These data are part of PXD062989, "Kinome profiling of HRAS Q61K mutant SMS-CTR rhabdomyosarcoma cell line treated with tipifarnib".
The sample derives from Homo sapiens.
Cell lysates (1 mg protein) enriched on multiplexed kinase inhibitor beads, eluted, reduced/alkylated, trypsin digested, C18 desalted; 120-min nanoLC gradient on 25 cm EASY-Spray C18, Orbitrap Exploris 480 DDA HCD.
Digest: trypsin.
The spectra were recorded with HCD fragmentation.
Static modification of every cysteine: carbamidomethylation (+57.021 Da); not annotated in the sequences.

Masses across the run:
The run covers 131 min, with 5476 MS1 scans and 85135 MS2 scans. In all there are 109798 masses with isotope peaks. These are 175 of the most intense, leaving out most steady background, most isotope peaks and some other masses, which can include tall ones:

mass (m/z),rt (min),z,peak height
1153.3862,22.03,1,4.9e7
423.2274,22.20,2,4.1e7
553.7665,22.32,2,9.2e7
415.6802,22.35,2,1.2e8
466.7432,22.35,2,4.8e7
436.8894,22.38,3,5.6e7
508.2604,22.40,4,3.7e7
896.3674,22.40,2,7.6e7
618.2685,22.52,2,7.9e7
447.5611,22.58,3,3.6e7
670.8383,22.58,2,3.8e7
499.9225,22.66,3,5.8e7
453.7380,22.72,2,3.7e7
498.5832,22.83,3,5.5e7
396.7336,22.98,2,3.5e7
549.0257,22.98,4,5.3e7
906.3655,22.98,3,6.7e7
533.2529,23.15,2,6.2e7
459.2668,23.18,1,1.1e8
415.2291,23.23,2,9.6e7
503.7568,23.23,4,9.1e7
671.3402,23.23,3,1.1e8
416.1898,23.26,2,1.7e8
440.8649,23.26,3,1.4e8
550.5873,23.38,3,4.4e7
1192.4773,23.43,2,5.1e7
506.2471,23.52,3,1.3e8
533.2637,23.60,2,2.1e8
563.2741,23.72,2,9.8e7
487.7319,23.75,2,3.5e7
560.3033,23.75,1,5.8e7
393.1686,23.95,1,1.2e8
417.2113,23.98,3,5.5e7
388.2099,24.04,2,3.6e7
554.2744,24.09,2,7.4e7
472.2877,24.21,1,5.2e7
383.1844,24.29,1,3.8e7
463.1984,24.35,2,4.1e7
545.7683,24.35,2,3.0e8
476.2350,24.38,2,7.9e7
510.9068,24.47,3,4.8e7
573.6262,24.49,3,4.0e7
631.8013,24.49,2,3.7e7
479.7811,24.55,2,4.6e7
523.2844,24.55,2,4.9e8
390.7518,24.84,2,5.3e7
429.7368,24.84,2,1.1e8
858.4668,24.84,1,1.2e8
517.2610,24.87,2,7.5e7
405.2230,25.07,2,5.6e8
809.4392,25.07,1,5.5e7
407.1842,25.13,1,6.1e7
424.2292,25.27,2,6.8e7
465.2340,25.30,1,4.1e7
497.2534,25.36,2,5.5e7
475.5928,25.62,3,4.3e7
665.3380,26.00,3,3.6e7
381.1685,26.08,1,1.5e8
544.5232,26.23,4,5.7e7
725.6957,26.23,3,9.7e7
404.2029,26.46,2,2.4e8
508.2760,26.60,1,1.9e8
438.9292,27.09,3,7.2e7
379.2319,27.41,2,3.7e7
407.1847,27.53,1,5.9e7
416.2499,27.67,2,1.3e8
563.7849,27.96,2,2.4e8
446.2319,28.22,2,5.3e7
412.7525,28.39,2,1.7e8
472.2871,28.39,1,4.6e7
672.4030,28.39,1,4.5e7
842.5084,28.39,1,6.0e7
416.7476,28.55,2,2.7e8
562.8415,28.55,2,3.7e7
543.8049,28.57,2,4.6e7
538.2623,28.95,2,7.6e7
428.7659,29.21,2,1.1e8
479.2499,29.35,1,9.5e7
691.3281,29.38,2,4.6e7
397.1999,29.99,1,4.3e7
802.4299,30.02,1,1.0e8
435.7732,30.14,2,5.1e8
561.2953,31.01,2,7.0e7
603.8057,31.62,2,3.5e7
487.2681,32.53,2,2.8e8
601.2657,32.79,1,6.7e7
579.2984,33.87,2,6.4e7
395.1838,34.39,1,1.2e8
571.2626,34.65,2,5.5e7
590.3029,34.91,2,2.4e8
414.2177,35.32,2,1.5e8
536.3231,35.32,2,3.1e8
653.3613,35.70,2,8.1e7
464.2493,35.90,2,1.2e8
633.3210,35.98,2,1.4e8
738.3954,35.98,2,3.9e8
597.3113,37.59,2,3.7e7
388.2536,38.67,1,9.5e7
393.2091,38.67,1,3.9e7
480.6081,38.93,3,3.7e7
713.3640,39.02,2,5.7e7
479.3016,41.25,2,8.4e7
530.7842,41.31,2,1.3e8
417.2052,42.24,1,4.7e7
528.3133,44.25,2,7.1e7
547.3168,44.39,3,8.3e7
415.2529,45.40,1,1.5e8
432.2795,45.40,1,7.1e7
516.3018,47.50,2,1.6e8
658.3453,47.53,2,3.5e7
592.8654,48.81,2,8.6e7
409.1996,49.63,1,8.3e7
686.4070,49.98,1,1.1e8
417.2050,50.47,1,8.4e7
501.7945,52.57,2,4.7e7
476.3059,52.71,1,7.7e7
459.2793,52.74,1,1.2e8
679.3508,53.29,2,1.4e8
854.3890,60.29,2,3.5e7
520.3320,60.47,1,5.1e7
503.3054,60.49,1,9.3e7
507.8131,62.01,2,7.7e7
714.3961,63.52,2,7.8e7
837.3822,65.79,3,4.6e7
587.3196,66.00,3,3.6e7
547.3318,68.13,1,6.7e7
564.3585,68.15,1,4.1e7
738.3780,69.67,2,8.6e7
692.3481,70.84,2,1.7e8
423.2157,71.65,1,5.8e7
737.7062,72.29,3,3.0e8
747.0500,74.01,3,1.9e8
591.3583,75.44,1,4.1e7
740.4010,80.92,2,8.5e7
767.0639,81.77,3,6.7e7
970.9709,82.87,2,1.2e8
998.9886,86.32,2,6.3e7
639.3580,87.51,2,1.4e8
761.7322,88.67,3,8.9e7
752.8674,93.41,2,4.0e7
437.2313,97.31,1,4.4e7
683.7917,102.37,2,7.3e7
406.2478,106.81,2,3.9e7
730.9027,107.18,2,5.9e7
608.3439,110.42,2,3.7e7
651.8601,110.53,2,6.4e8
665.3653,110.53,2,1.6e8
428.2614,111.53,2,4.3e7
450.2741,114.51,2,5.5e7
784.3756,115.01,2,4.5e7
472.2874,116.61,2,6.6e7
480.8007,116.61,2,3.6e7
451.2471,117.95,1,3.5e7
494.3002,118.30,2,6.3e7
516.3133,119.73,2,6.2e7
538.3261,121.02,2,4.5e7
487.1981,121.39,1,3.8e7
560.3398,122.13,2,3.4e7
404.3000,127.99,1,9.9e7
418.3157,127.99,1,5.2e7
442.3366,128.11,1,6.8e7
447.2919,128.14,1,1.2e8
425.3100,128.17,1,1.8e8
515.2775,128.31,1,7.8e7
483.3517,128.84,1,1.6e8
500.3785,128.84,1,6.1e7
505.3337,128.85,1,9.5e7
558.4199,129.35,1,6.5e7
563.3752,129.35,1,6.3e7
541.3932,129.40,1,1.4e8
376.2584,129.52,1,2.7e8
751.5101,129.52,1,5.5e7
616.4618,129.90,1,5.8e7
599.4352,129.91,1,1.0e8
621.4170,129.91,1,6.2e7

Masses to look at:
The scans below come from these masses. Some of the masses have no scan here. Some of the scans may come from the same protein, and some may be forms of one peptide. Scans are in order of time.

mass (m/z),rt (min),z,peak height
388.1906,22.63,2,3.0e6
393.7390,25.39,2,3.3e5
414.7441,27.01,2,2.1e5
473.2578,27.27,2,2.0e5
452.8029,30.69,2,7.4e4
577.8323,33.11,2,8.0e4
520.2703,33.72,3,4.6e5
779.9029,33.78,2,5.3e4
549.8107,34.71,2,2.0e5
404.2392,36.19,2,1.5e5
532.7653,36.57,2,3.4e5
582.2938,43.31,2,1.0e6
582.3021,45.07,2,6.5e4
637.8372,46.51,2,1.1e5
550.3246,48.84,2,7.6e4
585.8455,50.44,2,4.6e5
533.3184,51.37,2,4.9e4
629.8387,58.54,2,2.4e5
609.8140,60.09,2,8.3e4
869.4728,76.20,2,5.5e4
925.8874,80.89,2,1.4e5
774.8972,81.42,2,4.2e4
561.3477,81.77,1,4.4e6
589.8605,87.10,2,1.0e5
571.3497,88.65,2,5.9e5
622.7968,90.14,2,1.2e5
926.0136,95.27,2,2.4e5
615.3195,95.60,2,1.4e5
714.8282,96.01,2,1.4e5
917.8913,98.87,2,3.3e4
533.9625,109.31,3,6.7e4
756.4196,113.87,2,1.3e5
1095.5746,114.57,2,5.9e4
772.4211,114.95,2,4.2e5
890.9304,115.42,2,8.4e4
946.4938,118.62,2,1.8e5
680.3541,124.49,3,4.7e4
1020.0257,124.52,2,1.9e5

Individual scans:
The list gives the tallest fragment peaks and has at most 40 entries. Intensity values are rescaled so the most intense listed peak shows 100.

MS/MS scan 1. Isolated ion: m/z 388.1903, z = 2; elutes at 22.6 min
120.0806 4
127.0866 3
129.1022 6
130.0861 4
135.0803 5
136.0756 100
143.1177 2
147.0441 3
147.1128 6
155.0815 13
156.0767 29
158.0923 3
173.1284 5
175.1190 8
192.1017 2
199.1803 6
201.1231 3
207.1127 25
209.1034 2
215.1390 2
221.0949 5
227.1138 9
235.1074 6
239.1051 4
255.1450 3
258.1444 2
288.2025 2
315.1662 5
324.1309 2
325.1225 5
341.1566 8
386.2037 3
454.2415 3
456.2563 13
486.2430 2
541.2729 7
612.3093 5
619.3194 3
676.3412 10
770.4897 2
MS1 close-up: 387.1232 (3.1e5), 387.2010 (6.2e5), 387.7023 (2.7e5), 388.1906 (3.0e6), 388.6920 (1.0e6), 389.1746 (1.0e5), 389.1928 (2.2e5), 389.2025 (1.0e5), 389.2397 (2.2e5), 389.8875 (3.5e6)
Candidate sequences:
1) YASINAH [confident]
Source protein: Casein kinase I isoform alpha (CSNK1A1, P48729) (or a close relative)
Peak labels: imm Y (136.0756); y1 (156.0767); int SI-CO (173.1284); int SI (201.1231); a2 (207.1127); y2-H2O (209.1034); y2 (227.1138); b2 (235.1074); int SIN (315.1662); y3-NH3 (324.1309); y3 (341.1566); int ASIN (386.2037); y4 (454.2415); y5 (541.2729); y6 (612.3093)

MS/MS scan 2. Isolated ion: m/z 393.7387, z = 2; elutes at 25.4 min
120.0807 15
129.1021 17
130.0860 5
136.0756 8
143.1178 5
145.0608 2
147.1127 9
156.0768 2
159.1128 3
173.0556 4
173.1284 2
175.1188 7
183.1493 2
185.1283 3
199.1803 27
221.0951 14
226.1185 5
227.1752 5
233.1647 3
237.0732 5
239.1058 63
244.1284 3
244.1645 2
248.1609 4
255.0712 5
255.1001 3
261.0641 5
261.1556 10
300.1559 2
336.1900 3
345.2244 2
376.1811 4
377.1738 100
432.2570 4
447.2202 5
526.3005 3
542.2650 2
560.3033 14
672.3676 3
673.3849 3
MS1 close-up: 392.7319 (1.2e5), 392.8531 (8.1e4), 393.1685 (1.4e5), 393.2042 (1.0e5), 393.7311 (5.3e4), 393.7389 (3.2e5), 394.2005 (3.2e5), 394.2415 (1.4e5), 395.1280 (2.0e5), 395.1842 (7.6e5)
Candidate sequences:
1) LILADNK [confident]
Source protein: Importin-4 (IPO4, Q8TEX9)
Peak labels: y1-H2O (129.1021); y1-NH3 (130.0860); y1 (147.1127); a2 (199.1803); b2 (227.1752); y2-NH3 (244.1284); y2 (261.1556); int LAD (300.1559); y3 (376.1811); y4 (447.2202); y5 (560.3033); y6 (673.3849)

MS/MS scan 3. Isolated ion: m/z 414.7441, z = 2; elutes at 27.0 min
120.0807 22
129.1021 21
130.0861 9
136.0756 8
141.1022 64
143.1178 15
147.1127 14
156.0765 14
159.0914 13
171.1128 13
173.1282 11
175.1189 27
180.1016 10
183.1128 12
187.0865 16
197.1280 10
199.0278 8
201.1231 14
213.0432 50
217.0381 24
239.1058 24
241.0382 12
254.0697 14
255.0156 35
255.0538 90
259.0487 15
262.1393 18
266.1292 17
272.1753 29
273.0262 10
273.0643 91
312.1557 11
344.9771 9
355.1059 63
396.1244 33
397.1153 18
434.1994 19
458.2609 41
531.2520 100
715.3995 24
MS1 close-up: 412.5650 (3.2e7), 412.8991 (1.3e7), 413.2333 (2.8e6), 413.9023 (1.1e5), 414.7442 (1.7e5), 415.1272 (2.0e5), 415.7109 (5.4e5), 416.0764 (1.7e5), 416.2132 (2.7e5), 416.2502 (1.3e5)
Candidate sequences:
1) LGSLPVDK [fairly confident]
Source protein: Importin-4 (IPO4, Q8TEX9)
Peak labels: y1-H2O (129.1021); y1-NH3 (130.0861); a2 (143.1178); y1 (147.1127); b2 (171.1128); y2 (262.1393); y4 (458.2609); y7 (715.3995)

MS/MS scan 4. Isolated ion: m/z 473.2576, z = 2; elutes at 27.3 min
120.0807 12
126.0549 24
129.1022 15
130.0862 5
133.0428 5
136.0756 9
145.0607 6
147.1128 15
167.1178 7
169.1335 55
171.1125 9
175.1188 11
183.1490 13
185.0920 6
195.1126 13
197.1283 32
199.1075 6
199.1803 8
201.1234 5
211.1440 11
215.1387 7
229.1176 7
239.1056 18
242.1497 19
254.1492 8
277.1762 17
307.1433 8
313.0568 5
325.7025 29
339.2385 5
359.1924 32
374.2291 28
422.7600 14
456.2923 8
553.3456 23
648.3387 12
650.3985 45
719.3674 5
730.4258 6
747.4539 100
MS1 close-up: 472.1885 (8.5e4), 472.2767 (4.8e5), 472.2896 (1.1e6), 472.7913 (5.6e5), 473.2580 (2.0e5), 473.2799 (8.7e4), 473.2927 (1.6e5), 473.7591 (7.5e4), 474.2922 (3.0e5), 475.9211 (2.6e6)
Candidate sequences:
1) TPVEVLCK [leaning]
Source protein: Casein kinase I isoform alpha (CSNK1A1, P48729) (or a close relative), if the peptide is right
Peak labels: y1-H2O (129.1022); y1-NH3 (130.0862); imm C(cam) (133.0428); y1 (147.1128); a2 (171.1125); b2 (199.1075); y2 (307.1433); y5 (648.3387)

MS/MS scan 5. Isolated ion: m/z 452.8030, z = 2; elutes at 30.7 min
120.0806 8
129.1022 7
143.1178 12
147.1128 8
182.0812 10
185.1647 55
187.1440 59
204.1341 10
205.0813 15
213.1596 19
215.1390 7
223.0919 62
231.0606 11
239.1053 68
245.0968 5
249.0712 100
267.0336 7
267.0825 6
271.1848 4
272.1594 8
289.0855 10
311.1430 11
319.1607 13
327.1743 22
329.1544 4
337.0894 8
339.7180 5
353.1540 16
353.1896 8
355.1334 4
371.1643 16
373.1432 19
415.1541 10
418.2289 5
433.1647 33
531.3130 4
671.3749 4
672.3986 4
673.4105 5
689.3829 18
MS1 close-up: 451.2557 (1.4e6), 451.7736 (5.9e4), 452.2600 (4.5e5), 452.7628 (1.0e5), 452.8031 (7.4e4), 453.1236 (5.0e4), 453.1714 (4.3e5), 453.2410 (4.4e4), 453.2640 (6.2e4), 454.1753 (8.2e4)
Candidate sequences:
1) LLHALPLK [tentative]
Source protein: Importin-4 (IPO4, Q8TEX9), if the peptide is right
Peak labels: y1-H2O (129.1022); y1 (147.1128); y5²⁺ (271.1848); y6²⁺ (339.7180)

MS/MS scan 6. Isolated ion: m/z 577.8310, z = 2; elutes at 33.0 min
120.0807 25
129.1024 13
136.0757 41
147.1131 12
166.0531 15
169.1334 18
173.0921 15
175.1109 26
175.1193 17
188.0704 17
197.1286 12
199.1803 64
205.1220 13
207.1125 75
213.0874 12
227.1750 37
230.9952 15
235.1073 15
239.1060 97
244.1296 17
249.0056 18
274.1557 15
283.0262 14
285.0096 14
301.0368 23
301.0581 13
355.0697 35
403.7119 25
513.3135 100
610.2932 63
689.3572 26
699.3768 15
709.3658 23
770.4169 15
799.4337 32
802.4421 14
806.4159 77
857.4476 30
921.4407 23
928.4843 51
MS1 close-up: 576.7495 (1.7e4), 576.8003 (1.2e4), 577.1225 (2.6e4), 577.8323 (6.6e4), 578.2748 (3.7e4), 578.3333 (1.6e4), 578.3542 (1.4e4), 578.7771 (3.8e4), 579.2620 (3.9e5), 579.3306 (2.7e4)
Candidate sequences:
1) LLASAADPQIR [confident]
Source protein: Importin-4 (IPO4, Q8TEX9)
Peak labels: y1 (175.1193); a2 (199.1803); b2 (227.1750); y4 (513.3135); y6 (699.3768); y7 (770.4169); y8 (857.4476); y9 (928.4843)

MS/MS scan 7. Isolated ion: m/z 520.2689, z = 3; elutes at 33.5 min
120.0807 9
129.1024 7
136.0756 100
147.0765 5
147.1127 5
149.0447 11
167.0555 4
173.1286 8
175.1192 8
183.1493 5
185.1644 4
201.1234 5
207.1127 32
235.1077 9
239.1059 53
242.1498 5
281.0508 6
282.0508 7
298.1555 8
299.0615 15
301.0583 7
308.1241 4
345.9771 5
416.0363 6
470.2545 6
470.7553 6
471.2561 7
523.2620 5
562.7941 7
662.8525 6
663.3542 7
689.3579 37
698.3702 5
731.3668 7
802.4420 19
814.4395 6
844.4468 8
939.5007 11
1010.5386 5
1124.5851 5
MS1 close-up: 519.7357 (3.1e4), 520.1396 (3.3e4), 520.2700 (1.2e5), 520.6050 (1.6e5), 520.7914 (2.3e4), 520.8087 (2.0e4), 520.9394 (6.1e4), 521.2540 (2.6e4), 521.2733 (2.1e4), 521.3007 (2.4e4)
Relative to scan 1, the neutral mass is about 783.42 Da heavier. Recurring here: scan 1's b2. Shifted by that mass: that scan's y1 to 939.5007 (y8 here), y2 to 1010.5386 (y9 here), y3 to 1124.5851 (y10 here).
Candidate sequences:
1) YASINAHLGIEQSR [confident]
Source protein: Casein kinase I isoform alpha (CSNK1A1, P48729) (or a close relative)
Peak labels: imm Y (136.0756); int SI-CO (173.1286); y1 (175.1192); int SI (201.1234); a2 (207.1127); b2 (235.1077); y8²⁺ (470.2545); y8²⁺ isotope (470.7553); y10²⁺ (562.7941); y12²⁺ (662.8525); y12²⁺ isotope (663.3542); y6 (689.3579); y13²⁺ (698.3702); y7 (802.4420); y8 (939.5007); y9 (1010.5386); y10 (1124.5851)

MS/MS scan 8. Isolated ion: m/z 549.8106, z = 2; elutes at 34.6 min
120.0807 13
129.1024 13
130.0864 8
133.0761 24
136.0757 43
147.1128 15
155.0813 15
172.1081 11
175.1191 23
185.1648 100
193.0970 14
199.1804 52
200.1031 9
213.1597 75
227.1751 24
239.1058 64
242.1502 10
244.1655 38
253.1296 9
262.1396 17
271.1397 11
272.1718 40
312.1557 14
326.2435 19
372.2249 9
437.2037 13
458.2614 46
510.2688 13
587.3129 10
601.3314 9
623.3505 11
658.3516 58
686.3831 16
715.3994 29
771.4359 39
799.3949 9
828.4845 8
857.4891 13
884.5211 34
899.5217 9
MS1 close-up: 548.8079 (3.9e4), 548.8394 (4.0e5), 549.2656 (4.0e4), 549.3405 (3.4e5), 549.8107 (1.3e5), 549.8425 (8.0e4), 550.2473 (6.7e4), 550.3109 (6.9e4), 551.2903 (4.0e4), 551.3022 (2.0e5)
Relative to scan 3, the neutral mass is about 270.13 Da heavier. The peaks in common include scan 3's y1, y2, y4 and y7.
Candidate sequences:
1) QAALGSLPVDK [confident]
Source protein: Importin-4 (IPO4, Q8TEX9)
Peak labels: y1-H2O (129.1024); y1-NH3 (130.0864); y1 (147.1128); a2 (172.1081); b2 (200.1031); b3-H2O (253.1296); y2 (262.1396); b3 (271.1397); y4 (458.2614); b6-H2O (510.2688); b7-H2O (623.3505); y7 (715.3994); y8 (828.4845); y9 (899.5217)

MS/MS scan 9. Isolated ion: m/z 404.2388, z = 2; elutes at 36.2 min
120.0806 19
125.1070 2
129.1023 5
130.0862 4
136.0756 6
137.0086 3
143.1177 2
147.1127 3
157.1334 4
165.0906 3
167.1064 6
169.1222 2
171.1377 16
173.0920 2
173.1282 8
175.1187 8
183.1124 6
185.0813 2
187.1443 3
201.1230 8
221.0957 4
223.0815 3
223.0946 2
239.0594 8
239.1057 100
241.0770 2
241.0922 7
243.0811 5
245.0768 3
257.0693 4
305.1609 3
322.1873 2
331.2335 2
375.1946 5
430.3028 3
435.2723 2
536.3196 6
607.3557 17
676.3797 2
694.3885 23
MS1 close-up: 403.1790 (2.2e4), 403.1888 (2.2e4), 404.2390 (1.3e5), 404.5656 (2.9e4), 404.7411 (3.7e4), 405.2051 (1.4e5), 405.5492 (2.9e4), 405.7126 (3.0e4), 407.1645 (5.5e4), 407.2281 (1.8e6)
Candidate sequences:
1) LSATIFR [confident]
Source protein: Importin-4 (IPO4, Q8TEX9)
Peak labels: imm F (120.0806); a2 (173.1282); y1 (175.1187); b2-H2O (183.1124); b2 (201.1230); y2-NH3 (305.1609); y2 (322.1873); y3 (435.2723); y4 (536.3196); y5 (607.3557); y6-H2O (676.3797); y6 (694.3885)

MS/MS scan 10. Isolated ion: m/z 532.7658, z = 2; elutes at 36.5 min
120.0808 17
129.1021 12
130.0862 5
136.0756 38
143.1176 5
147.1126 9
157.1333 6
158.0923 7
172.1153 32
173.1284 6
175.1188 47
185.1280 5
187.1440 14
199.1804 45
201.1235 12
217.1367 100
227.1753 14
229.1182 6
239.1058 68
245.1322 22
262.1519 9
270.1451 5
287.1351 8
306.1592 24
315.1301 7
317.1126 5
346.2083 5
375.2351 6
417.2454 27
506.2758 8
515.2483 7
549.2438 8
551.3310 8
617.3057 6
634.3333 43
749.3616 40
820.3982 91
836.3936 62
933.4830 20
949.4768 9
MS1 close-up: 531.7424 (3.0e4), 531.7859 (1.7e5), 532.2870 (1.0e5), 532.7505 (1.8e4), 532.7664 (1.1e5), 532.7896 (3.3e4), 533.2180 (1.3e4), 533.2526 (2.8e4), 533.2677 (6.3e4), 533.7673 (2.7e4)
Candidate sequences:
1) MLADQMISR [confident]
Source protein: Casein kinase I isoform alpha (CSNK1A1, P48729) (or a close relative)
Peak labels: int LA-CO (157.1333); y1-NH3 (158.0923); int IS-CO (173.1284); y1 (175.1188); int LA (185.1280); int IS (201.1235); a2 (217.1367); b2 (245.1322); y2 (262.1519); int ADQ (315.1301); y3 (375.2351); y4 (506.2758); y5-NH3 (617.3057); y5 (634.3333); y6 (749.3616); y7 (820.3982); y8 (933.4830)

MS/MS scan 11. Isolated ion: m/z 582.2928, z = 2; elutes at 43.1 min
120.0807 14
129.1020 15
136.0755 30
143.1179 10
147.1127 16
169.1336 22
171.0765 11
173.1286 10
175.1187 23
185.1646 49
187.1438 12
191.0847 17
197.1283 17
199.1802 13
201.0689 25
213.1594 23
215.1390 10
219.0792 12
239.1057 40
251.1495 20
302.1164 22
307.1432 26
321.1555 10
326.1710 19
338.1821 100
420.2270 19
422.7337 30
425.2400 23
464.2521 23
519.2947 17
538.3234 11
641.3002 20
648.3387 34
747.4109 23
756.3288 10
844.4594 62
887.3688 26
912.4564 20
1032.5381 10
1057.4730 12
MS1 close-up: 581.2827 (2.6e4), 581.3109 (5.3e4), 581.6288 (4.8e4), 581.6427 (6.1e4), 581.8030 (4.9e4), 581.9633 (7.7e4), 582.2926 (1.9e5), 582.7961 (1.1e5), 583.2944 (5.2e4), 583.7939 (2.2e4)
Candidate sequences:
1) MSTPVEVLCK [confident]
Source protein: Casein kinase I isoform alpha (CSNK1A1, P48729) (or a close relative)
Peak labels: y1-H2O (129.1020); y1 (147.1127); a2 (191.0847); b2-H2O (201.0689); b2 (219.0792); b3-H2O (302.1164); y2 (307.1432); int PVE (326.1710); y3 (420.2270); y7²⁺ (422.7337); int PVEV (425.2400); y8-H2O²⁺ (464.2521); y4 (519.2947); int PVEVL (538.3234); y5 (648.3387); y6 (747.4109); y7 (844.4594); y9 (1032.5381)

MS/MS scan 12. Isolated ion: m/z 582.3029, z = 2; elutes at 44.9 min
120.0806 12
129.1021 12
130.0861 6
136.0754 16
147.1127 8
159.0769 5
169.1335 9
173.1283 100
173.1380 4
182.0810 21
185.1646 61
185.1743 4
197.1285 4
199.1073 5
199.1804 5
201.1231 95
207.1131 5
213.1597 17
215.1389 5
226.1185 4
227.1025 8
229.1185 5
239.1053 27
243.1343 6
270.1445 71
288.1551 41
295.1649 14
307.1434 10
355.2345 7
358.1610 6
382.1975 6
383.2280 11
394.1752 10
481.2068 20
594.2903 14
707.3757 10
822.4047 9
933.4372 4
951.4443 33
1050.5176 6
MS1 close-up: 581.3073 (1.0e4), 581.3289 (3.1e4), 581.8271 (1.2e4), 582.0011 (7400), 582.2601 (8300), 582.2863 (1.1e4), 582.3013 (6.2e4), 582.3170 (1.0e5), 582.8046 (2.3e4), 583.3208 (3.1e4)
Candidate sequences:
1) LVEDILSSCK [confident]
Source protein: Maternal embryonic leucine zipper kinase (MELK, Q14680)
Peak labels: y1-H2O (129.1021); y1-NH3 (130.0861); y1 (147.1127); a2 (185.1646); b2 (213.1597); int LSS-H2O (270.1445); int LSS (288.1551); y2 (307.1434); int EDI (358.1610); y3 (394.1752); y4 (481.2068); y5 (594.2903); y6 (707.3757); y7 (822.4047); y8-H2O (933.4372); y8 (951.4443); y9 (1050.5176)

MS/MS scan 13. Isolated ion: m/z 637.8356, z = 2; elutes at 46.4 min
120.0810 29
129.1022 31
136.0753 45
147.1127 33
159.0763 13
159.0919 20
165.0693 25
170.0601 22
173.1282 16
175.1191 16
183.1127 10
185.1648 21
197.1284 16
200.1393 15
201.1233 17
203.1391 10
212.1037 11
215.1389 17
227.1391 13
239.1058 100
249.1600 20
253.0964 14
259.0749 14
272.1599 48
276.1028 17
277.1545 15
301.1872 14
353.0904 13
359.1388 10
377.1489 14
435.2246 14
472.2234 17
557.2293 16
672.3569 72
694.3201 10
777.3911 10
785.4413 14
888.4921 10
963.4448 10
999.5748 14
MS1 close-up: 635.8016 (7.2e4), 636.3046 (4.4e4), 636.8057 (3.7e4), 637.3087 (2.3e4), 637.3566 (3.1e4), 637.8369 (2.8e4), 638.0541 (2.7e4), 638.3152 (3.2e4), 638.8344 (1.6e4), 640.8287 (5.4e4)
Candidate sequences:
1) M(ox)QTLIPIDEAK [confident]
Source protein: Importin-4 (IPO4, Q8TEX9)
Peak labels: y1-H2O (129.1022); y1 (147.1127); y2-H2O (200.1393); y2-NH3 (201.1233); b2-CH4SO (212.1037); b2-NH3 (259.0749); b2 (276.1028); b3-H2O (359.1388); b3 (377.1489); b4-H2O (472.2234); y6 (672.3569); y7 (785.4413); y9 (999.5748)

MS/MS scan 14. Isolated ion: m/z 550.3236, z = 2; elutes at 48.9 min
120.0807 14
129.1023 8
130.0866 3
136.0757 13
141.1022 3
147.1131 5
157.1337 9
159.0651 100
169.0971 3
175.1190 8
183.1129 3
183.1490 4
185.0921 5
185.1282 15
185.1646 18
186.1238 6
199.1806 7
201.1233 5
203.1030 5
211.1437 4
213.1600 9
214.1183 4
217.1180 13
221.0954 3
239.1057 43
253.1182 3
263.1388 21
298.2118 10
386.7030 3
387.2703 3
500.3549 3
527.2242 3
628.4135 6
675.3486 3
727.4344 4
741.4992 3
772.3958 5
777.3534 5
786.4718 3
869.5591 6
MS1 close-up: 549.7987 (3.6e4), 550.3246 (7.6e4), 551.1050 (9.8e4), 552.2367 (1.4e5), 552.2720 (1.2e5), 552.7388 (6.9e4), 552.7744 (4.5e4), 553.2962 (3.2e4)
Candidate sequences:
1) TEQLQIVLR [fairly confident]
Source protein: Importin-4 (IPO4, Q8TEX9)
Peak labels: y1 (175.1190); a2 (203.1030); y3 (387.2703); y4 (500.3549); y5 (628.4135); y6 (741.4992); y7 (869.5591)

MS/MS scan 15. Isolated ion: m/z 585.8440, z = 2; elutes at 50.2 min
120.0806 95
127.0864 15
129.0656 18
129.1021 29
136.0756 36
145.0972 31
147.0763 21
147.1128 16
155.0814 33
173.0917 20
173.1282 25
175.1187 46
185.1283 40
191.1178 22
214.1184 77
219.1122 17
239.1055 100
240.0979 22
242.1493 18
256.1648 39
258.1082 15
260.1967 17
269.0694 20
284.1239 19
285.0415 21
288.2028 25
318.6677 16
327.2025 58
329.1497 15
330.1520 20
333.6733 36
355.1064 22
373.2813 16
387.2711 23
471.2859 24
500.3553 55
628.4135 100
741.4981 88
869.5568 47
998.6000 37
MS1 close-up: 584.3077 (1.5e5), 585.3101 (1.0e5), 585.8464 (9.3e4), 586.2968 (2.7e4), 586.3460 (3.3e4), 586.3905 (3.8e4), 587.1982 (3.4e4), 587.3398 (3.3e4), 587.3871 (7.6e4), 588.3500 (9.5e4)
Compared with scan 14, this peptide measures about 71.04 Da heavier. Recurring here: that scan's y1, y3, y4, y5, y6 and y7.
Candidate sequences:
1) ATEQLQIVLR [confident]
Source protein: Importin-4 (IPO4, Q8TEX9)
Peak labels: a2 (145.0972); b2-H2O (155.0814); b2 (173.0917); y1 (175.1187); b3-H2O (284.1239); y2 (288.2028); y3 (387.2711); y4 (500.3553); y5 (628.4135); y6 (741.4981); y7 (869.5568); y8 (998.6000)

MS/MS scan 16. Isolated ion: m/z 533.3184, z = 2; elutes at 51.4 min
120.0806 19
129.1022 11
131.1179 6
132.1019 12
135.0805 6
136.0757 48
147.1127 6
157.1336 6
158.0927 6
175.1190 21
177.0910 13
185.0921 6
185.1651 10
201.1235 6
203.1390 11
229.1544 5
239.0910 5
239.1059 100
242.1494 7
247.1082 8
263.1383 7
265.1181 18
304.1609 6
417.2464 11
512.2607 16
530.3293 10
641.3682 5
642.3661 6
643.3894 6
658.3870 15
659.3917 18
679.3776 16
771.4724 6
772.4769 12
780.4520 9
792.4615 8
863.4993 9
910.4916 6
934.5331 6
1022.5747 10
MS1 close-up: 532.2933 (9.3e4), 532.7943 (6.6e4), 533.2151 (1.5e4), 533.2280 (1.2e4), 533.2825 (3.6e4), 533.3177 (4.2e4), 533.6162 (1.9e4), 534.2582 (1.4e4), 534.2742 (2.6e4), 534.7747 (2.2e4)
Candidate sequences:
1) KPEPQVLAAL [leaning]
Source protein: Importin-4 (IPO4, Q8TEX9), if the peptide is right
Peak labels: y1 (132.1019); y2 (203.1390); b6 (679.3776); b7 (792.4615); b8 (863.4993); b9 (934.5331)

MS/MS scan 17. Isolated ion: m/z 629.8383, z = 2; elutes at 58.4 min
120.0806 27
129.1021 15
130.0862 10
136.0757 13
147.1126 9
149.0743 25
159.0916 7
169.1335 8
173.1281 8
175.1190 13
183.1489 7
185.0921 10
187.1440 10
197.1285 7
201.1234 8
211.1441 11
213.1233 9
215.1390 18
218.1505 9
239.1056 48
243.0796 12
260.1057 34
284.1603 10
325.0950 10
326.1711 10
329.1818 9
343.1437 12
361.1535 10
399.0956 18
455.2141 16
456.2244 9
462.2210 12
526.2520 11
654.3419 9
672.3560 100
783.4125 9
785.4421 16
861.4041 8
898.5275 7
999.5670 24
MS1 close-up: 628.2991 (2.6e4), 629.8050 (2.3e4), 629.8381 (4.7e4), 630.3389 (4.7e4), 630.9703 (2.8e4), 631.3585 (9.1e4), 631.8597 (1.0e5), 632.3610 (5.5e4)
Relative to scan 13, this peptide measures about 15.99 Da lighter. Recurring here: scan 13's y1, y6, y7 and y9. Shifted by that mass: scan 13's b2 to 260.1057, b3 to 361.1535.
Candidate sequences:
1) MQTLIPIDEAK [confident]
Source protein: Importin-4 (IPO4, Q8TEX9)
Peak labels: y1-H2O (129.1021); y1-NH3 (130.0862); y1 (147.1126); int IP-CO (183.1489); int TL-CO (187.1440); int TL-H2O (197.1285); y2-NH3 (201.1234); int IP (211.1441); int TL (215.1390); y2 (218.1505); b2-NH3 (243.0796); b2 (260.1057); int PID (326.1711); y3-H2O (329.1818); b3-H2O (343.1437); b3 (361.1535); int PIDE (455.2141); b4-H2O (456.2244); y4 (462.2210); int PIDEA (526.2520); y6-H2O (654.3419); y6 (672.3560); y7 (785.4421); y8 (898.5275); y9 (999.5670)

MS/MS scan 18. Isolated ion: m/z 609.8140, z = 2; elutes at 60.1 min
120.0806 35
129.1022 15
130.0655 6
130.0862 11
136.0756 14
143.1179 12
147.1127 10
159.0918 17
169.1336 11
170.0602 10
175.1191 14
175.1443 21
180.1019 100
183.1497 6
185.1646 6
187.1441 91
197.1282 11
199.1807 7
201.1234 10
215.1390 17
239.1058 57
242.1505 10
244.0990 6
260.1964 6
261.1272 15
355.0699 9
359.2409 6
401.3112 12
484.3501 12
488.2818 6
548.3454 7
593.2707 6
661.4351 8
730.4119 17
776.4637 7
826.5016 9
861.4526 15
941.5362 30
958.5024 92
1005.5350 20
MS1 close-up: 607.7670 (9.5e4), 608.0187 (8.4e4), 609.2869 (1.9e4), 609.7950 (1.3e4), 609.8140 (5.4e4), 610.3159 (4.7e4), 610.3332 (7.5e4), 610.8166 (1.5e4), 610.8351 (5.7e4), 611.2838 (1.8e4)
Candidate sequences:
1) LM(ox)PMLEEALR [confident]
Source protein: Importin-4 (IPO4, Q8TEX9)
Peak labels: y1 (175.1191); b2-CH4SO (197.1282); b2 (261.1272); y3 (359.2409); y4 (488.2818); y6 (730.4119); y7 (861.4526); y8 (958.5024)

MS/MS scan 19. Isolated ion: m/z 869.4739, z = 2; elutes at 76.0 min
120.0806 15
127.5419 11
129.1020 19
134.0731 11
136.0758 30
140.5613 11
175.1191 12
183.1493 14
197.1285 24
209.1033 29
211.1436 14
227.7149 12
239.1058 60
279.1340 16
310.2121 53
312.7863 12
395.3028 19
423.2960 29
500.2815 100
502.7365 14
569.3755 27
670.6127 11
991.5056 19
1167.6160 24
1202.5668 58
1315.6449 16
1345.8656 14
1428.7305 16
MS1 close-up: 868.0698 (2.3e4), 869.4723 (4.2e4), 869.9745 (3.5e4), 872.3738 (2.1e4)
Candidate sequences:
1) LPVLLSTAQEADPEVR [fairly confident]
Source protein: Importin-4 (IPO4, Q8TEX9)
Peak labels: y1 (175.1191); a2 (183.1493); int PV (197.1285); b2 (211.1436); b3 (310.2121); a4 (395.3028); b4 (423.2960); y4 (500.2815); y11 (1202.5668); y12 (1315.6449); y13 (1428.7305)

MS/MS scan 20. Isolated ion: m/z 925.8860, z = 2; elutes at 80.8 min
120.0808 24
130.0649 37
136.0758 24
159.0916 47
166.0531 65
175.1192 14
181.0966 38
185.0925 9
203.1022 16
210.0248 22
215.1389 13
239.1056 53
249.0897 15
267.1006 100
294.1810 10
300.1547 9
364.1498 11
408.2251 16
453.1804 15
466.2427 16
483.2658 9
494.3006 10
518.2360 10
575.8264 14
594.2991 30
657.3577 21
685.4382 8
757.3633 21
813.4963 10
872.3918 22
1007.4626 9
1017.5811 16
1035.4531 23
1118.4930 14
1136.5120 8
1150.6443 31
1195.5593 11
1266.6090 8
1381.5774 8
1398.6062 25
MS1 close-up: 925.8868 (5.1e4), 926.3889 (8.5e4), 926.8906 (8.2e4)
Candidate sequences:
1) TLNHQYDYTFDWTM(ox) [confident]
Source protein: Casein kinase I isoform alpha (CSNK1A1, P48729) (or a close relative)
Peak labels: imm F (120.0808); imm Y (136.0758); imm W (159.0916); y1 (166.0531); y2-CH4SO (203.1022); b2 (215.1389); y2-H2O (249.0897); y2 (267.1006); int TFD (364.1498); y3 (453.1804); b4 (466.2427); b8²⁺ (518.2360); b5 (594.2991); b6 (757.3633); b7 (872.3918); a8 (1007.4626); b8 (1035.4531); b9-H2O (1118.4930); b9 (1136.5120); b11-NH3 (1381.5774); b11 (1398.6062)

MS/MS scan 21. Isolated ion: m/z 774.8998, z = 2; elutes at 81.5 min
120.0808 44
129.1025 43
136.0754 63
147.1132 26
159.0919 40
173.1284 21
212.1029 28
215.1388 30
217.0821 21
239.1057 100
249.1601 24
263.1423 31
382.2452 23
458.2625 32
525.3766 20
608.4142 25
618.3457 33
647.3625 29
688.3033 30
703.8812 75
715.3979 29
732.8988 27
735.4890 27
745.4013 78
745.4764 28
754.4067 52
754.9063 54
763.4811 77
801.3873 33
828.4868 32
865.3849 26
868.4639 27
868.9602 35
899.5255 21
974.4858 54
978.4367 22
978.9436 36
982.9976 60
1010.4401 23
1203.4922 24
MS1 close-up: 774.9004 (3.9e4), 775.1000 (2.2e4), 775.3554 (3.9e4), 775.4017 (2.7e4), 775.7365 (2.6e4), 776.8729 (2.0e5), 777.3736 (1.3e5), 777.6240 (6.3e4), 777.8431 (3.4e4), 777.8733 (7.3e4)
Against scan 8, this peptide measures about 450.18 Da heavier. Recurring here: scan 8's y1, y4, y7, y8 and y9.
Candidate sequences:
1) TDSFQAALGSLPVDK [fairly confident]
Source protein: Importin-4 (IPO4, Q8TEX9)
Peak labels: imm F (120.0808); y1-H2O (129.1025); y1 (147.1132); b2 (217.0821); y4 (458.2625); y7 (715.3979); y8 (828.4868); y9 (899.5255)

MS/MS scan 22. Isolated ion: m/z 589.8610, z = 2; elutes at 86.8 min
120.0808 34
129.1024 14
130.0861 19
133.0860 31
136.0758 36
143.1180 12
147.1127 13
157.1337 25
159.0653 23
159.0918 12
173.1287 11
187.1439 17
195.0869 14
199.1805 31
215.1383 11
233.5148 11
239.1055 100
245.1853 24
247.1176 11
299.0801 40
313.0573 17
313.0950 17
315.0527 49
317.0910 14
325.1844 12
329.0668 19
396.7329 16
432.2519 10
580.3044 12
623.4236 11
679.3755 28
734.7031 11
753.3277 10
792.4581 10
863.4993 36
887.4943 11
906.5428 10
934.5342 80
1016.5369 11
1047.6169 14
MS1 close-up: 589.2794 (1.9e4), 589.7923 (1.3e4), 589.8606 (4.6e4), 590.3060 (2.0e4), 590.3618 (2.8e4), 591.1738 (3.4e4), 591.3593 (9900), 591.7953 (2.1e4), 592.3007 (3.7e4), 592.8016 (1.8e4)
Candidate sequences:
1) KPEPQVLAALL [confident]
Source protein: Importin-4 (IPO4, Q8TEX9)
Peak labels: y2 (245.1853); int PQV (325.1844); b7²⁺ (396.7329); b8²⁺ (432.2519); b5 (580.3044); b6 (679.3755); b7 (792.4581); b8 (863.4993); a9 (906.5428); b9 (934.5342); b10 (1047.6169)

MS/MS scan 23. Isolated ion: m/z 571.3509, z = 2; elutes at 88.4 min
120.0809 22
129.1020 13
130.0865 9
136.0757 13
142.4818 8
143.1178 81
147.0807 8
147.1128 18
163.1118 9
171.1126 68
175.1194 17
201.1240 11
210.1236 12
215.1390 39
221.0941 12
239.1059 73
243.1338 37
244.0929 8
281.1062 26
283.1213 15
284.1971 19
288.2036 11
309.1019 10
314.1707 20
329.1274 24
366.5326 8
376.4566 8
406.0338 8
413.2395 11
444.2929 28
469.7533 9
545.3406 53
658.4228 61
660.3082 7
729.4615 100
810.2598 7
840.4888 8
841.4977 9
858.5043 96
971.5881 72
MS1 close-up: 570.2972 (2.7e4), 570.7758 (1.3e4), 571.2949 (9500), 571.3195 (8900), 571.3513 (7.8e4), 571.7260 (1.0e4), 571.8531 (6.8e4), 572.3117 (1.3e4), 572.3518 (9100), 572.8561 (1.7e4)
Candidate sequences:
1) AVLEALTGVLR [confident]
Source protein: Importin-4 (IPO4, Q8TEX9)
Peak labels: a2 (143.1178); b2 (171.1126); y1 (175.1194); int LT (215.1390); int LE (243.1338); b3 (284.1971); y2 (288.2036); int LEA (314.1707); b4 (413.2395); y4 (444.2929); y5 (545.3406); y6 (658.4228); y7 (729.4615); y8-H2O (840.4888); y8-H2O isotope (841.4977); y8 (858.5043); y9 (971.5881)

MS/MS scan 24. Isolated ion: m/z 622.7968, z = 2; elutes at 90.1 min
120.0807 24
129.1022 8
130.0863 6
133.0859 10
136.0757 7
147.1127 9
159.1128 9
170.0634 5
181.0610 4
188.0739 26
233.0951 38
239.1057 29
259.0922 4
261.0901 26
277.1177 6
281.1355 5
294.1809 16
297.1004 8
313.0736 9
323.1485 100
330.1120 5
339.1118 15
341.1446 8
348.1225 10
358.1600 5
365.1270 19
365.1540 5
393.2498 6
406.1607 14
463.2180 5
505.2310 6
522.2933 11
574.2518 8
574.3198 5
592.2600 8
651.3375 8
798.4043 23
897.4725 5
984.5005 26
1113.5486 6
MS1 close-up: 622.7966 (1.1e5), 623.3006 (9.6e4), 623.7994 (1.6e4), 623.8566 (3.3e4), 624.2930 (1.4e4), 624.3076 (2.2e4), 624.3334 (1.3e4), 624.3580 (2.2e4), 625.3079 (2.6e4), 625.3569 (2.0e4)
Candidate sequences:
1) MESVFEEVFK [confident]
Source protein: Importin-4 (IPO4, Q8TEX9)
Peak labels: imm F (120.0807); y1-H2O (129.1022); y1-NH3 (130.0863); y1 (147.1127); a2 (233.0951); int EE (259.0922); b2 (261.0901); int FE (277.1177); y2 (294.1809); b3-H2O (330.1120); b3 (348.1225); int EEV (358.1600); y3 (393.2498); int FEE (406.1607); int ESVF (463.2180); int VFEE (505.2310); y4 (522.2933); y5 (651.3375); y6 (798.4043); y7 (897.4725); y8 (984.5005); y9 (1113.5486)

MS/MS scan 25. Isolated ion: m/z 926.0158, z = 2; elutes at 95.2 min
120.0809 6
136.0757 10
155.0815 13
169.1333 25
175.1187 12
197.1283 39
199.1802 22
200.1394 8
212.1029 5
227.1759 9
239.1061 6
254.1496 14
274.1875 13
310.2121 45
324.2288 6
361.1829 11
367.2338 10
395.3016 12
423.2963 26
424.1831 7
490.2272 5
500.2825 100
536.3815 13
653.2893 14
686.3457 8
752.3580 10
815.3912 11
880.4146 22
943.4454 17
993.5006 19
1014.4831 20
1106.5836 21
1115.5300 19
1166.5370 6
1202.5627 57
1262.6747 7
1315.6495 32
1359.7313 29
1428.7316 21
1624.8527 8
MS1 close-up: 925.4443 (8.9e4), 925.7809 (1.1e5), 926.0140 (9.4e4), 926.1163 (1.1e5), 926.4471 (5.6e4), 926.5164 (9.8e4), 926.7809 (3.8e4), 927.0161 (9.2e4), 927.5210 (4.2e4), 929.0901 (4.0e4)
Relative to scan 19, the neutral mass is about 113.08 Da heavier. Shared peaks include that scan's y1, y4, y11, y12 and y13. Moved by the same mass: that scan's b2 to 324.2288 (b3 here), b3 to 423.2963 (b4 here), b4 to 536.3815 (b5 here).
Candidate sequences:
1) LLPVLLSTAQEADPEVR [confident]
Source protein: Importin-4 (IPO4, Q8TEX9)
Peak labels: int PV-CO (169.1333); y1 (175.1187); int PV (197.1283); a2 (199.1802); b2 (227.1759); y2 (274.1875); int LPV (310.2121); b3 (324.2288); a4 (395.3016); b4 (423.2963); y4 (500.2825); b5 (536.3815); y6 (686.3457); y7 (815.3912); y8 (943.4454); y9 (1014.4831); y10 (1115.5300); y11 (1202.5627); y12 (1315.6495); y13 (1428.7316); y15 (1624.8527)

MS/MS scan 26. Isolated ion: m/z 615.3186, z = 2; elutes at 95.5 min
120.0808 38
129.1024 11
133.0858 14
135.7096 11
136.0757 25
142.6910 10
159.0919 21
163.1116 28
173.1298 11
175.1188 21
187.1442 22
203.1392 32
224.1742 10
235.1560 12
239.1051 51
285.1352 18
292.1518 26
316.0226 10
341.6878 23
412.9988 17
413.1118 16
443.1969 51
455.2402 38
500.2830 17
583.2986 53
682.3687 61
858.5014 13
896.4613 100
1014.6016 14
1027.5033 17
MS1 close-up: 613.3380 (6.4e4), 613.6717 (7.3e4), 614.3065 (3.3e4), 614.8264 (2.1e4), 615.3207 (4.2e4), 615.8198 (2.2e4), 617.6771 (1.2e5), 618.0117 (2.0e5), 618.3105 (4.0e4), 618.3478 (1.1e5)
Candidate sequences:
1) HFAVQVVDMLA [confident]
Source protein: Importin-4 (IPO4, Q8TEX9)
Peak labels: imm F (120.0808); y2 (203.1392); b2 (285.1352); b5²⁺ (292.1518); b6²⁺ (341.6878); b4 (455.2402); b5 (583.2986); b6 (682.3687); b8 (896.4613); b9 (1027.5033)

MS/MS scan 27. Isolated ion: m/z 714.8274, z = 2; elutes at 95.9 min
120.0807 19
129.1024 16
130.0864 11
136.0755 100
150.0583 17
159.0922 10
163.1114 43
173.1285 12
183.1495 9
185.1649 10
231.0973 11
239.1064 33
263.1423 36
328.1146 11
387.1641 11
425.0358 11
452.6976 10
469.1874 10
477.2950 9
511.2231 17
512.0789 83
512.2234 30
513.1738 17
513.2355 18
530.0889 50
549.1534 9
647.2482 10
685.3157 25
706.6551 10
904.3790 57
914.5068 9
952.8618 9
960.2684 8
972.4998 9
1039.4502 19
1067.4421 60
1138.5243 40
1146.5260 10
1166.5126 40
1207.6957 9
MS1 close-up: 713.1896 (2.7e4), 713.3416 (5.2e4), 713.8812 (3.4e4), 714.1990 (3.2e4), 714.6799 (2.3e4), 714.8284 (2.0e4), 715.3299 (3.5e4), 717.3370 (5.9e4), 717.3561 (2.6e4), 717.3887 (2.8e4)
Candidate sequences:
1) RDDMESLGYVLM [confident]
Source protein: Casein kinase I isoform alpha (CSNK1A1, P48729)
Peak labels: imm Y (136.0755); y1 (150.0583); y2 (263.1423); b3 (387.1641); b8²⁺ (452.6976); b5 (647.2482); b8 (904.3790); a9 (1039.4502); b9 (1067.4421); a10 (1138.5243); b10 (1166.5126)

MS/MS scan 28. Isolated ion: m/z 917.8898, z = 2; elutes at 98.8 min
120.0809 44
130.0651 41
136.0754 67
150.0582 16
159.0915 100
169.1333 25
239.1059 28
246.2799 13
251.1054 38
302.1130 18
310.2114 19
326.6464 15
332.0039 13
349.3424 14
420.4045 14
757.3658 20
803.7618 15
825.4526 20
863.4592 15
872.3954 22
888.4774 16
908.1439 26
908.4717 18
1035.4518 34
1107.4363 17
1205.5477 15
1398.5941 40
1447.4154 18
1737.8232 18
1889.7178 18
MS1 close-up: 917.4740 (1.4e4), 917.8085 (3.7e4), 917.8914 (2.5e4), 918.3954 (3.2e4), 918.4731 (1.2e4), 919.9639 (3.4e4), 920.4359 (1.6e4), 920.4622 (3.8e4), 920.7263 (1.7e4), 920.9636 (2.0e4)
Relative to scan 20, the neutral mass is about 15.99 Da lighter. Shared peaks include that scan's b6, b7, b8 and b11. Shifted by that mass: scan 20's y1 to 150.0582, y2 to 251.1054.
Candidate sequences:
1) TLNHQYDYTFDWTM [fairly confident]
Source protein: Casein kinase I isoform alpha (CSNK1A1, P48729) (or a close relative)
Peak labels: imm F (120.0809); imm Y (136.0754); y1 (150.0582); imm W (159.0915); y2 (251.1054); int DW (302.1130); b6 (757.3658); b7 (872.3954); b8 (1035.4518); b11 (1398.5941)

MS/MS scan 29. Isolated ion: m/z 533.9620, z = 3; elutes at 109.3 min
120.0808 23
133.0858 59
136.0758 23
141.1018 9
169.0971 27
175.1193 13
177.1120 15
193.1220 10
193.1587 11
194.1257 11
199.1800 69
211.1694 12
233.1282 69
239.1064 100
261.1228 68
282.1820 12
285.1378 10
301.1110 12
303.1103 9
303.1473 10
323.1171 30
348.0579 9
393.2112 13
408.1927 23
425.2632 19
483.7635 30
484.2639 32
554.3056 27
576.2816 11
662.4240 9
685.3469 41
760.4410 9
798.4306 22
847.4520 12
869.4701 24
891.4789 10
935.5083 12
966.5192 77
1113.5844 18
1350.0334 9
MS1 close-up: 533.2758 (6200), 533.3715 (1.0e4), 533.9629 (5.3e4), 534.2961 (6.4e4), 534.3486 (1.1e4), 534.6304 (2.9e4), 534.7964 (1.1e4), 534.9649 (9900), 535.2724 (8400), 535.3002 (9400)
Candidate sequences:
1) LLPYFPAIMEHLR [confident]
Source protein: Importin-4 (IPO4, Q8TEX9)
Peak labels: imm F (120.0808); imm Y (136.0758); y1 (175.1193); a2 (199.1800); int PAI (282.1820); int PYF (408.1927); y3 (425.2632); y8²⁺ (483.7635); y8²⁺ isotope (484.2639); y4 (554.3056); int PYFPA (576.2816); y5 (685.3469); y6 (798.4306); y7 (869.4701); y8 (966.5192); y9 (1113.5844)

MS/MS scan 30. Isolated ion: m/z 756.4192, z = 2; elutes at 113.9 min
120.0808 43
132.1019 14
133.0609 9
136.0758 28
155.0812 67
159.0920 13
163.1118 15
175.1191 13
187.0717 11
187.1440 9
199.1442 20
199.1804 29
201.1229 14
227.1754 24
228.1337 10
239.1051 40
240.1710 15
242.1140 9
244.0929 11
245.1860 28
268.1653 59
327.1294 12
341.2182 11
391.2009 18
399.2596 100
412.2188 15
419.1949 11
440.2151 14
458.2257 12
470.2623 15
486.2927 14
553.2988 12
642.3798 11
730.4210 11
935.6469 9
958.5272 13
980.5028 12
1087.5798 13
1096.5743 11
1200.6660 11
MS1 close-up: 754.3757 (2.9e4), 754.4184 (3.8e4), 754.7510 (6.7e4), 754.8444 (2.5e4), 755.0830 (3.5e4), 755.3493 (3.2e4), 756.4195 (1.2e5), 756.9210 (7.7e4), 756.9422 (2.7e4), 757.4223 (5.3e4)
Candidate sequences:
1) LLNETLGEVGSPGLL [confident]
Source protein: Importin-4 (IPO4, Q8TEX9)
Peak labels: y1 (132.1019); a2 (199.1804); b2 (227.1754); int GSP (242.1140); y2 (245.1860); int PGL (268.1653); b3 (341.2182); y4 (399.2596); int LNET (458.2257); b4 (470.2623); y5 (486.2927); b5-H2O (553.2988); y7 (642.3798)

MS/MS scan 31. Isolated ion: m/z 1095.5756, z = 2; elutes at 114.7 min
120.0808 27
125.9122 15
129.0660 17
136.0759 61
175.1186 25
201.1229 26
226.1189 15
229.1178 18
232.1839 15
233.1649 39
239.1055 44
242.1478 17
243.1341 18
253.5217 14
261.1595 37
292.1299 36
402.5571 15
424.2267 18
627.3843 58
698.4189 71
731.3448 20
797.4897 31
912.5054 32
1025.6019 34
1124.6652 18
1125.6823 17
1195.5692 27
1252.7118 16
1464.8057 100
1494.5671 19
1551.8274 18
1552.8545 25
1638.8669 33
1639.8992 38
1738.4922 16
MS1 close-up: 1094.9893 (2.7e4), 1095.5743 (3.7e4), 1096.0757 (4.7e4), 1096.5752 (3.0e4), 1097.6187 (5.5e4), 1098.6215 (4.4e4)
Candidate sequences:
1) FLYQSSPDQVIDVAPELLR [confident]
Source protein: Importin-4 (IPO4, Q8TEX9)
Peak labels: imm F (120.0808); imm Y (136.0759); y1 (175.1186); int ID-CO (201.1229); int ID (229.1178); a2 (233.1649); int EL (243.1341); b2 (261.1595); int YQ (292.1299); b3 (424.2267); y5 (627.3843); y6 (698.4189); y7 (797.4897); y8 (912.5054); y9 (1025.6019); y10 (1124.6652); y11 (1252.7118); y13 (1464.8057); y14 (1551.8274); y15 (1638.8669)

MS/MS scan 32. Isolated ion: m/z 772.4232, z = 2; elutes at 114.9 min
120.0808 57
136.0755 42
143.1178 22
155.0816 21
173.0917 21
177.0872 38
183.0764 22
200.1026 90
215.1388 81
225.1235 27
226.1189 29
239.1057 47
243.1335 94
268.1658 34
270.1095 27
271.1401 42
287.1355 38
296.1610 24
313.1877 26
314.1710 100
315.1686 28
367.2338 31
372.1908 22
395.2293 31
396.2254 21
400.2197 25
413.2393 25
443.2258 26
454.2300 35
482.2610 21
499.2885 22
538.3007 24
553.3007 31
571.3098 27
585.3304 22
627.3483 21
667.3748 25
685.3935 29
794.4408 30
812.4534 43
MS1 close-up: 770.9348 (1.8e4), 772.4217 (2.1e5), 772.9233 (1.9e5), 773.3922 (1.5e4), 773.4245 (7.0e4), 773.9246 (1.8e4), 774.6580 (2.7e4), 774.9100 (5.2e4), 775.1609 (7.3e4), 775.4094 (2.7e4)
Candidate sequences:
1) ELAVSALGAIATAAQAS [fairly confident]
Source protein: Importin-4 (IPO4, Q8TEX9)
Peak labels: int AT-H2O (155.0816); int AT (173.0917); y2 (177.0872); int AQ (200.1026); a2 (215.1388); b2-H2O (225.1235); b2 (243.1335); int AAQ (271.1401); y3-H2O (287.1355); b3-H2O (296.1610); int ALGA (313.1877); b3 (314.1710); int ATAA (315.1686); int TAAQ (372.1908); b4-H2O (395.2293); b4 (413.2393); b5-H2O (482.2610); b6-H2O (553.3007); b6 (571.3098); b9-H2O (794.4408); b9 (812.4534)

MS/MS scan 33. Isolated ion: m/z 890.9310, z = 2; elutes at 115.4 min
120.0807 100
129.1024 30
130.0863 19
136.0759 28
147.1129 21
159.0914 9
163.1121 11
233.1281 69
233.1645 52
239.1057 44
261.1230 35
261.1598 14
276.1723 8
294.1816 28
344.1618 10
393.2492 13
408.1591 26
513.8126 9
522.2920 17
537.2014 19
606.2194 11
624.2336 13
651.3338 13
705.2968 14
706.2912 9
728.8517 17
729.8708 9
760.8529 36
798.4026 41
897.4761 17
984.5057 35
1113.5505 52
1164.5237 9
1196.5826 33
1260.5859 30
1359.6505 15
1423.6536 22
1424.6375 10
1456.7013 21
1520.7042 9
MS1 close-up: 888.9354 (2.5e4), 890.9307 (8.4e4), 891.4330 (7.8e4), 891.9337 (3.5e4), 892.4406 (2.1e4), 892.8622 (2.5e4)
Against scan 24, the neutral mass is about 536.27 Da heavier. Recurring here: that scan's y2, y3, y4, y5, y6, y7, y8 and y9.
Candidate sequences:
1) FLPYM(ox)ESVFEEVFK [confident]
Source protein: Importin-4 (IPO4, Q8TEX9)
Peak labels: imm F (120.0807); y1-H2O (129.1024); y1-NH3 (130.0863); imm Y (136.0759); y1 (147.1129); int PY-CO (233.1281); a2 (233.1645); int PY (261.1230); b2 (261.1598); y2-H2O (276.1723); y2 (294.1816); y3 (393.2492); int PYM(ox) (408.1591); y4 (522.2920); int PYM(ox)E (537.2014); int PYM(ox)ES (624.2336); y5 (651.3338); y12-CH4SO²⁺ (728.8517); y12²⁺ (760.8529); y6 (798.4026); y7 (897.4761); y8 (984.5057); y9 (1113.5505); y10-CH4SO (1196.5826); y10 (1260.5859); y11-CH4SO (1359.6505); y11 (1423.6536); y12-CH4SO (1456.7013); y12 (1520.7042)

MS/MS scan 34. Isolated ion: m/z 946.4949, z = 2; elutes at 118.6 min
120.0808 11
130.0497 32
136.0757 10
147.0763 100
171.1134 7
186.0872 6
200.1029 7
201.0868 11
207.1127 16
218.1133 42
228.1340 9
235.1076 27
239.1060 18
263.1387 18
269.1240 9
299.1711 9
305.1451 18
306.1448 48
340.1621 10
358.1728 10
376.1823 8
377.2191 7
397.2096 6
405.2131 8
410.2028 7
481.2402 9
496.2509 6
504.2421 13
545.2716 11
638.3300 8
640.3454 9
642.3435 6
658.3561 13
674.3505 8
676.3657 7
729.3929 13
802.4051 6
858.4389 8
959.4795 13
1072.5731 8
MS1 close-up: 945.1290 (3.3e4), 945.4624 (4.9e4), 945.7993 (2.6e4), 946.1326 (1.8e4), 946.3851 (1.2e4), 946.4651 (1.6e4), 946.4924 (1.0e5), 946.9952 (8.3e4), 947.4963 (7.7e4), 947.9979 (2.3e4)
Candidate sequences:
1) SFAVGTLAETIQGLGAASAQ [confident]
Source protein: Importin-4 (IPO4, Q8TEX9)
Peak labels: imm F (120.0808); y1-NH3 (130.0497); y1 (147.0763); int AV (171.1134); int QG (186.0872); y2-H2O (200.1029); y2-NH3 (201.0868); a2 (207.1127); y2 (218.1133); int AVG (228.1340); b2 (235.1076); int IQG (299.1711); y3 (305.1451); b3 (306.1448); y4-H2O (358.1728); y4 (376.1823); a4 (377.2191); b4 (405.2131); y6 (504.2421); b6-H2O (545.2716); b7-H2O (658.3561); y8 (674.3505); b7 (676.3657); b8-H2O (729.3929); y9 (802.4051); b9-H2O (858.4389); b10-H2O (959.4795); b11-H2O (1072.5731)

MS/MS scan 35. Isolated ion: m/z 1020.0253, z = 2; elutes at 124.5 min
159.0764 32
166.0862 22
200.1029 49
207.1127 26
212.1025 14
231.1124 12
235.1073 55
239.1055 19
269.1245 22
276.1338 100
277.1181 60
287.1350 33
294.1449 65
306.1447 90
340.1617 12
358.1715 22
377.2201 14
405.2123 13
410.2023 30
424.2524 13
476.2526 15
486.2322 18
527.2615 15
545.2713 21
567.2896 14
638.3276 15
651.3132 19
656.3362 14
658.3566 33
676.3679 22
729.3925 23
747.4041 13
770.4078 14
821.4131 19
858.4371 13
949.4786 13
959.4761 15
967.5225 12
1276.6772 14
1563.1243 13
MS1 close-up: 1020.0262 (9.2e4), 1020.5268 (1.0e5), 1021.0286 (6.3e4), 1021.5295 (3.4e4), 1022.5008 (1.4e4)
Against scan 34, the neutral mass is about 147.06 Da heavier. Recurring here: that scan's b2, b3, b4 and b7. Moved by the same mass: that scan's y1 to 294.1449 (y2 here), y6 to 651.3132 (y7 here), y8 to 821.4131 (y9 here), y9 to 949.4786 (y10 here).
Candidate sequences:
1) SFAVGTLAETIQGLGAASAQF [confident]
Source protein: Importin-4 (IPO4, Q8TEX9)
Peak labels: int GT (159.0764); y1 (166.0862); int AQ (200.1029); a2 (207.1127); b2 (235.1073); int SAQ-H2O (269.1245); y2-H2O (276.1338); y2-NH3 (277.1181); int SAQ (287.1350); y2 (294.1449); b3 (306.1447); int ASAQ (358.1715); a4 (377.2201); b4 (405.2123); b6-H2O (545.2713); y7 (651.3132); b7-H2O (658.3566); b7 (676.3679); b8-H2O (729.3925); b8 (747.4041); y9 (821.4131); b9-H2O (858.4371); y10 (949.4786); b10-H2O (959.4761)

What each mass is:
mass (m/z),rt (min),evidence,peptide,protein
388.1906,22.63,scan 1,YASINAH,CSNK1A1 (or a close relative)
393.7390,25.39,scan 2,LILADNK,IPO4
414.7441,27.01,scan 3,LGSLPVDK,IPO4
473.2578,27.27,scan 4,TPVEVLCK (uncertain),"CSNK1A1 (or a close relative), if the peptide is right"
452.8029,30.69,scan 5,LLHALPLK (uncertain),"IPO4, if the peptide is right"
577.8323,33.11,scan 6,LLASAADPQIR,IPO4
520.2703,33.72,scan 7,YASINAHLGIEQSR,CSNK1A1 (or a close relative)
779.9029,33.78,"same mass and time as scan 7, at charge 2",YASINAHLGIEQSR,CSNK1A1 (or a close relative)
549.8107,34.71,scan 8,QAALGSLPVDK,IPO4
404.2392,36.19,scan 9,LSATIFR,IPO4
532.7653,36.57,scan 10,MLADQMISR,CSNK1A1 (or a close relative)
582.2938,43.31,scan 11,MSTPVEVLCK,CSNK1A1 (or a close relative)
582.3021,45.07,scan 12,LVEDILSSCK,MELK
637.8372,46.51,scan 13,M(ox)QTLIPIDEAK,IPO4
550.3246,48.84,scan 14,TEQLQIVLR,IPO4
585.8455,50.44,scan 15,ATEQLQIVLR,IPO4
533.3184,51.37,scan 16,KPEPQVLAAL (uncertain),"IPO4, if the peptide is right"
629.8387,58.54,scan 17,MQTLIPIDEAK,IPO4
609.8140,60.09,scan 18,LM(ox)PMLEEALR,IPO4
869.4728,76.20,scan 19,LPVLLSTAQEADPEVR,IPO4
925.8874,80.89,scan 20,TLNHQYDYTFDWTM(ox),CSNK1A1 (or a close relative)
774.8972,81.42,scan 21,TDSFQAALGSLPVDK,IPO4
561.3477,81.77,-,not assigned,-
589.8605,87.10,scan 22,KPEPQVLAALL,IPO4
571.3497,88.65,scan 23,AVLEALTGVLR,IPO4
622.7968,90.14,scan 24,MESVFEEVFK,IPO4
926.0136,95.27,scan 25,LLPVLLSTAQEADPEVR,IPO4
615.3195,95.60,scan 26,HFAVQVVDMLA,IPO4
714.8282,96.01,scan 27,RDDMESLGYVLM,CSNK1A1
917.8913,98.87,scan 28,TLNHQYDYTFDWTM,CSNK1A1 (or a close relative)
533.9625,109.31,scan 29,LLPYFPAIMEHLR,IPO4
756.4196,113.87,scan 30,LLNETLGEVGSPGLL,IPO4
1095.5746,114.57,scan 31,FLYQSSPDQVIDVAPELLR,IPO4
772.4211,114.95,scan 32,ELAVSALGAIATAAQAS,IPO4
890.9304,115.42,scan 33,FLPYM(ox)ESVFEEVFK,IPO4
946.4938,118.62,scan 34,SFAVGTLAETIQGLGAASAQ,IPO4
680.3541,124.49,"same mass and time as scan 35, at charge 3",SFAVGTLAETIQGLGAASAQF,IPO4
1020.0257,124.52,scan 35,SFAVGTLAETIQGLGAASAQF,IPO4

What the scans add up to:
- Scans 1, 7, 10, 11, 20, 27 and 28: 6 peptides of Casein kinase I isoform alpha (CSNK1A1, P48729). These scans cover residues 115-123, 187-212, 241-250 and 287-300 of its 337 residues. 5 of the peptides could also come from a close relative. Scan 4 may belong here too.
- Scans 2, 3, 6, 8, 9, 13, 14, 15, 17, 18, 19, 21, 22, 23, 24, 25, 26, 29, 30, 31, 32, 33, 34 and 35: 23 peptides of Importin-4 (IPO4, Q8TEX9). These scans cover residues 24-33, 44-54, 103-109, 163-177, 210-220, 331-341, 353-362, 498-527, 691-704, 770-780, 876-896, 900-916, 976-986, 1007-1025, 1029-1035 and 1056-1070 of its 1081 residues. Scans 5 and 16 may belong here too.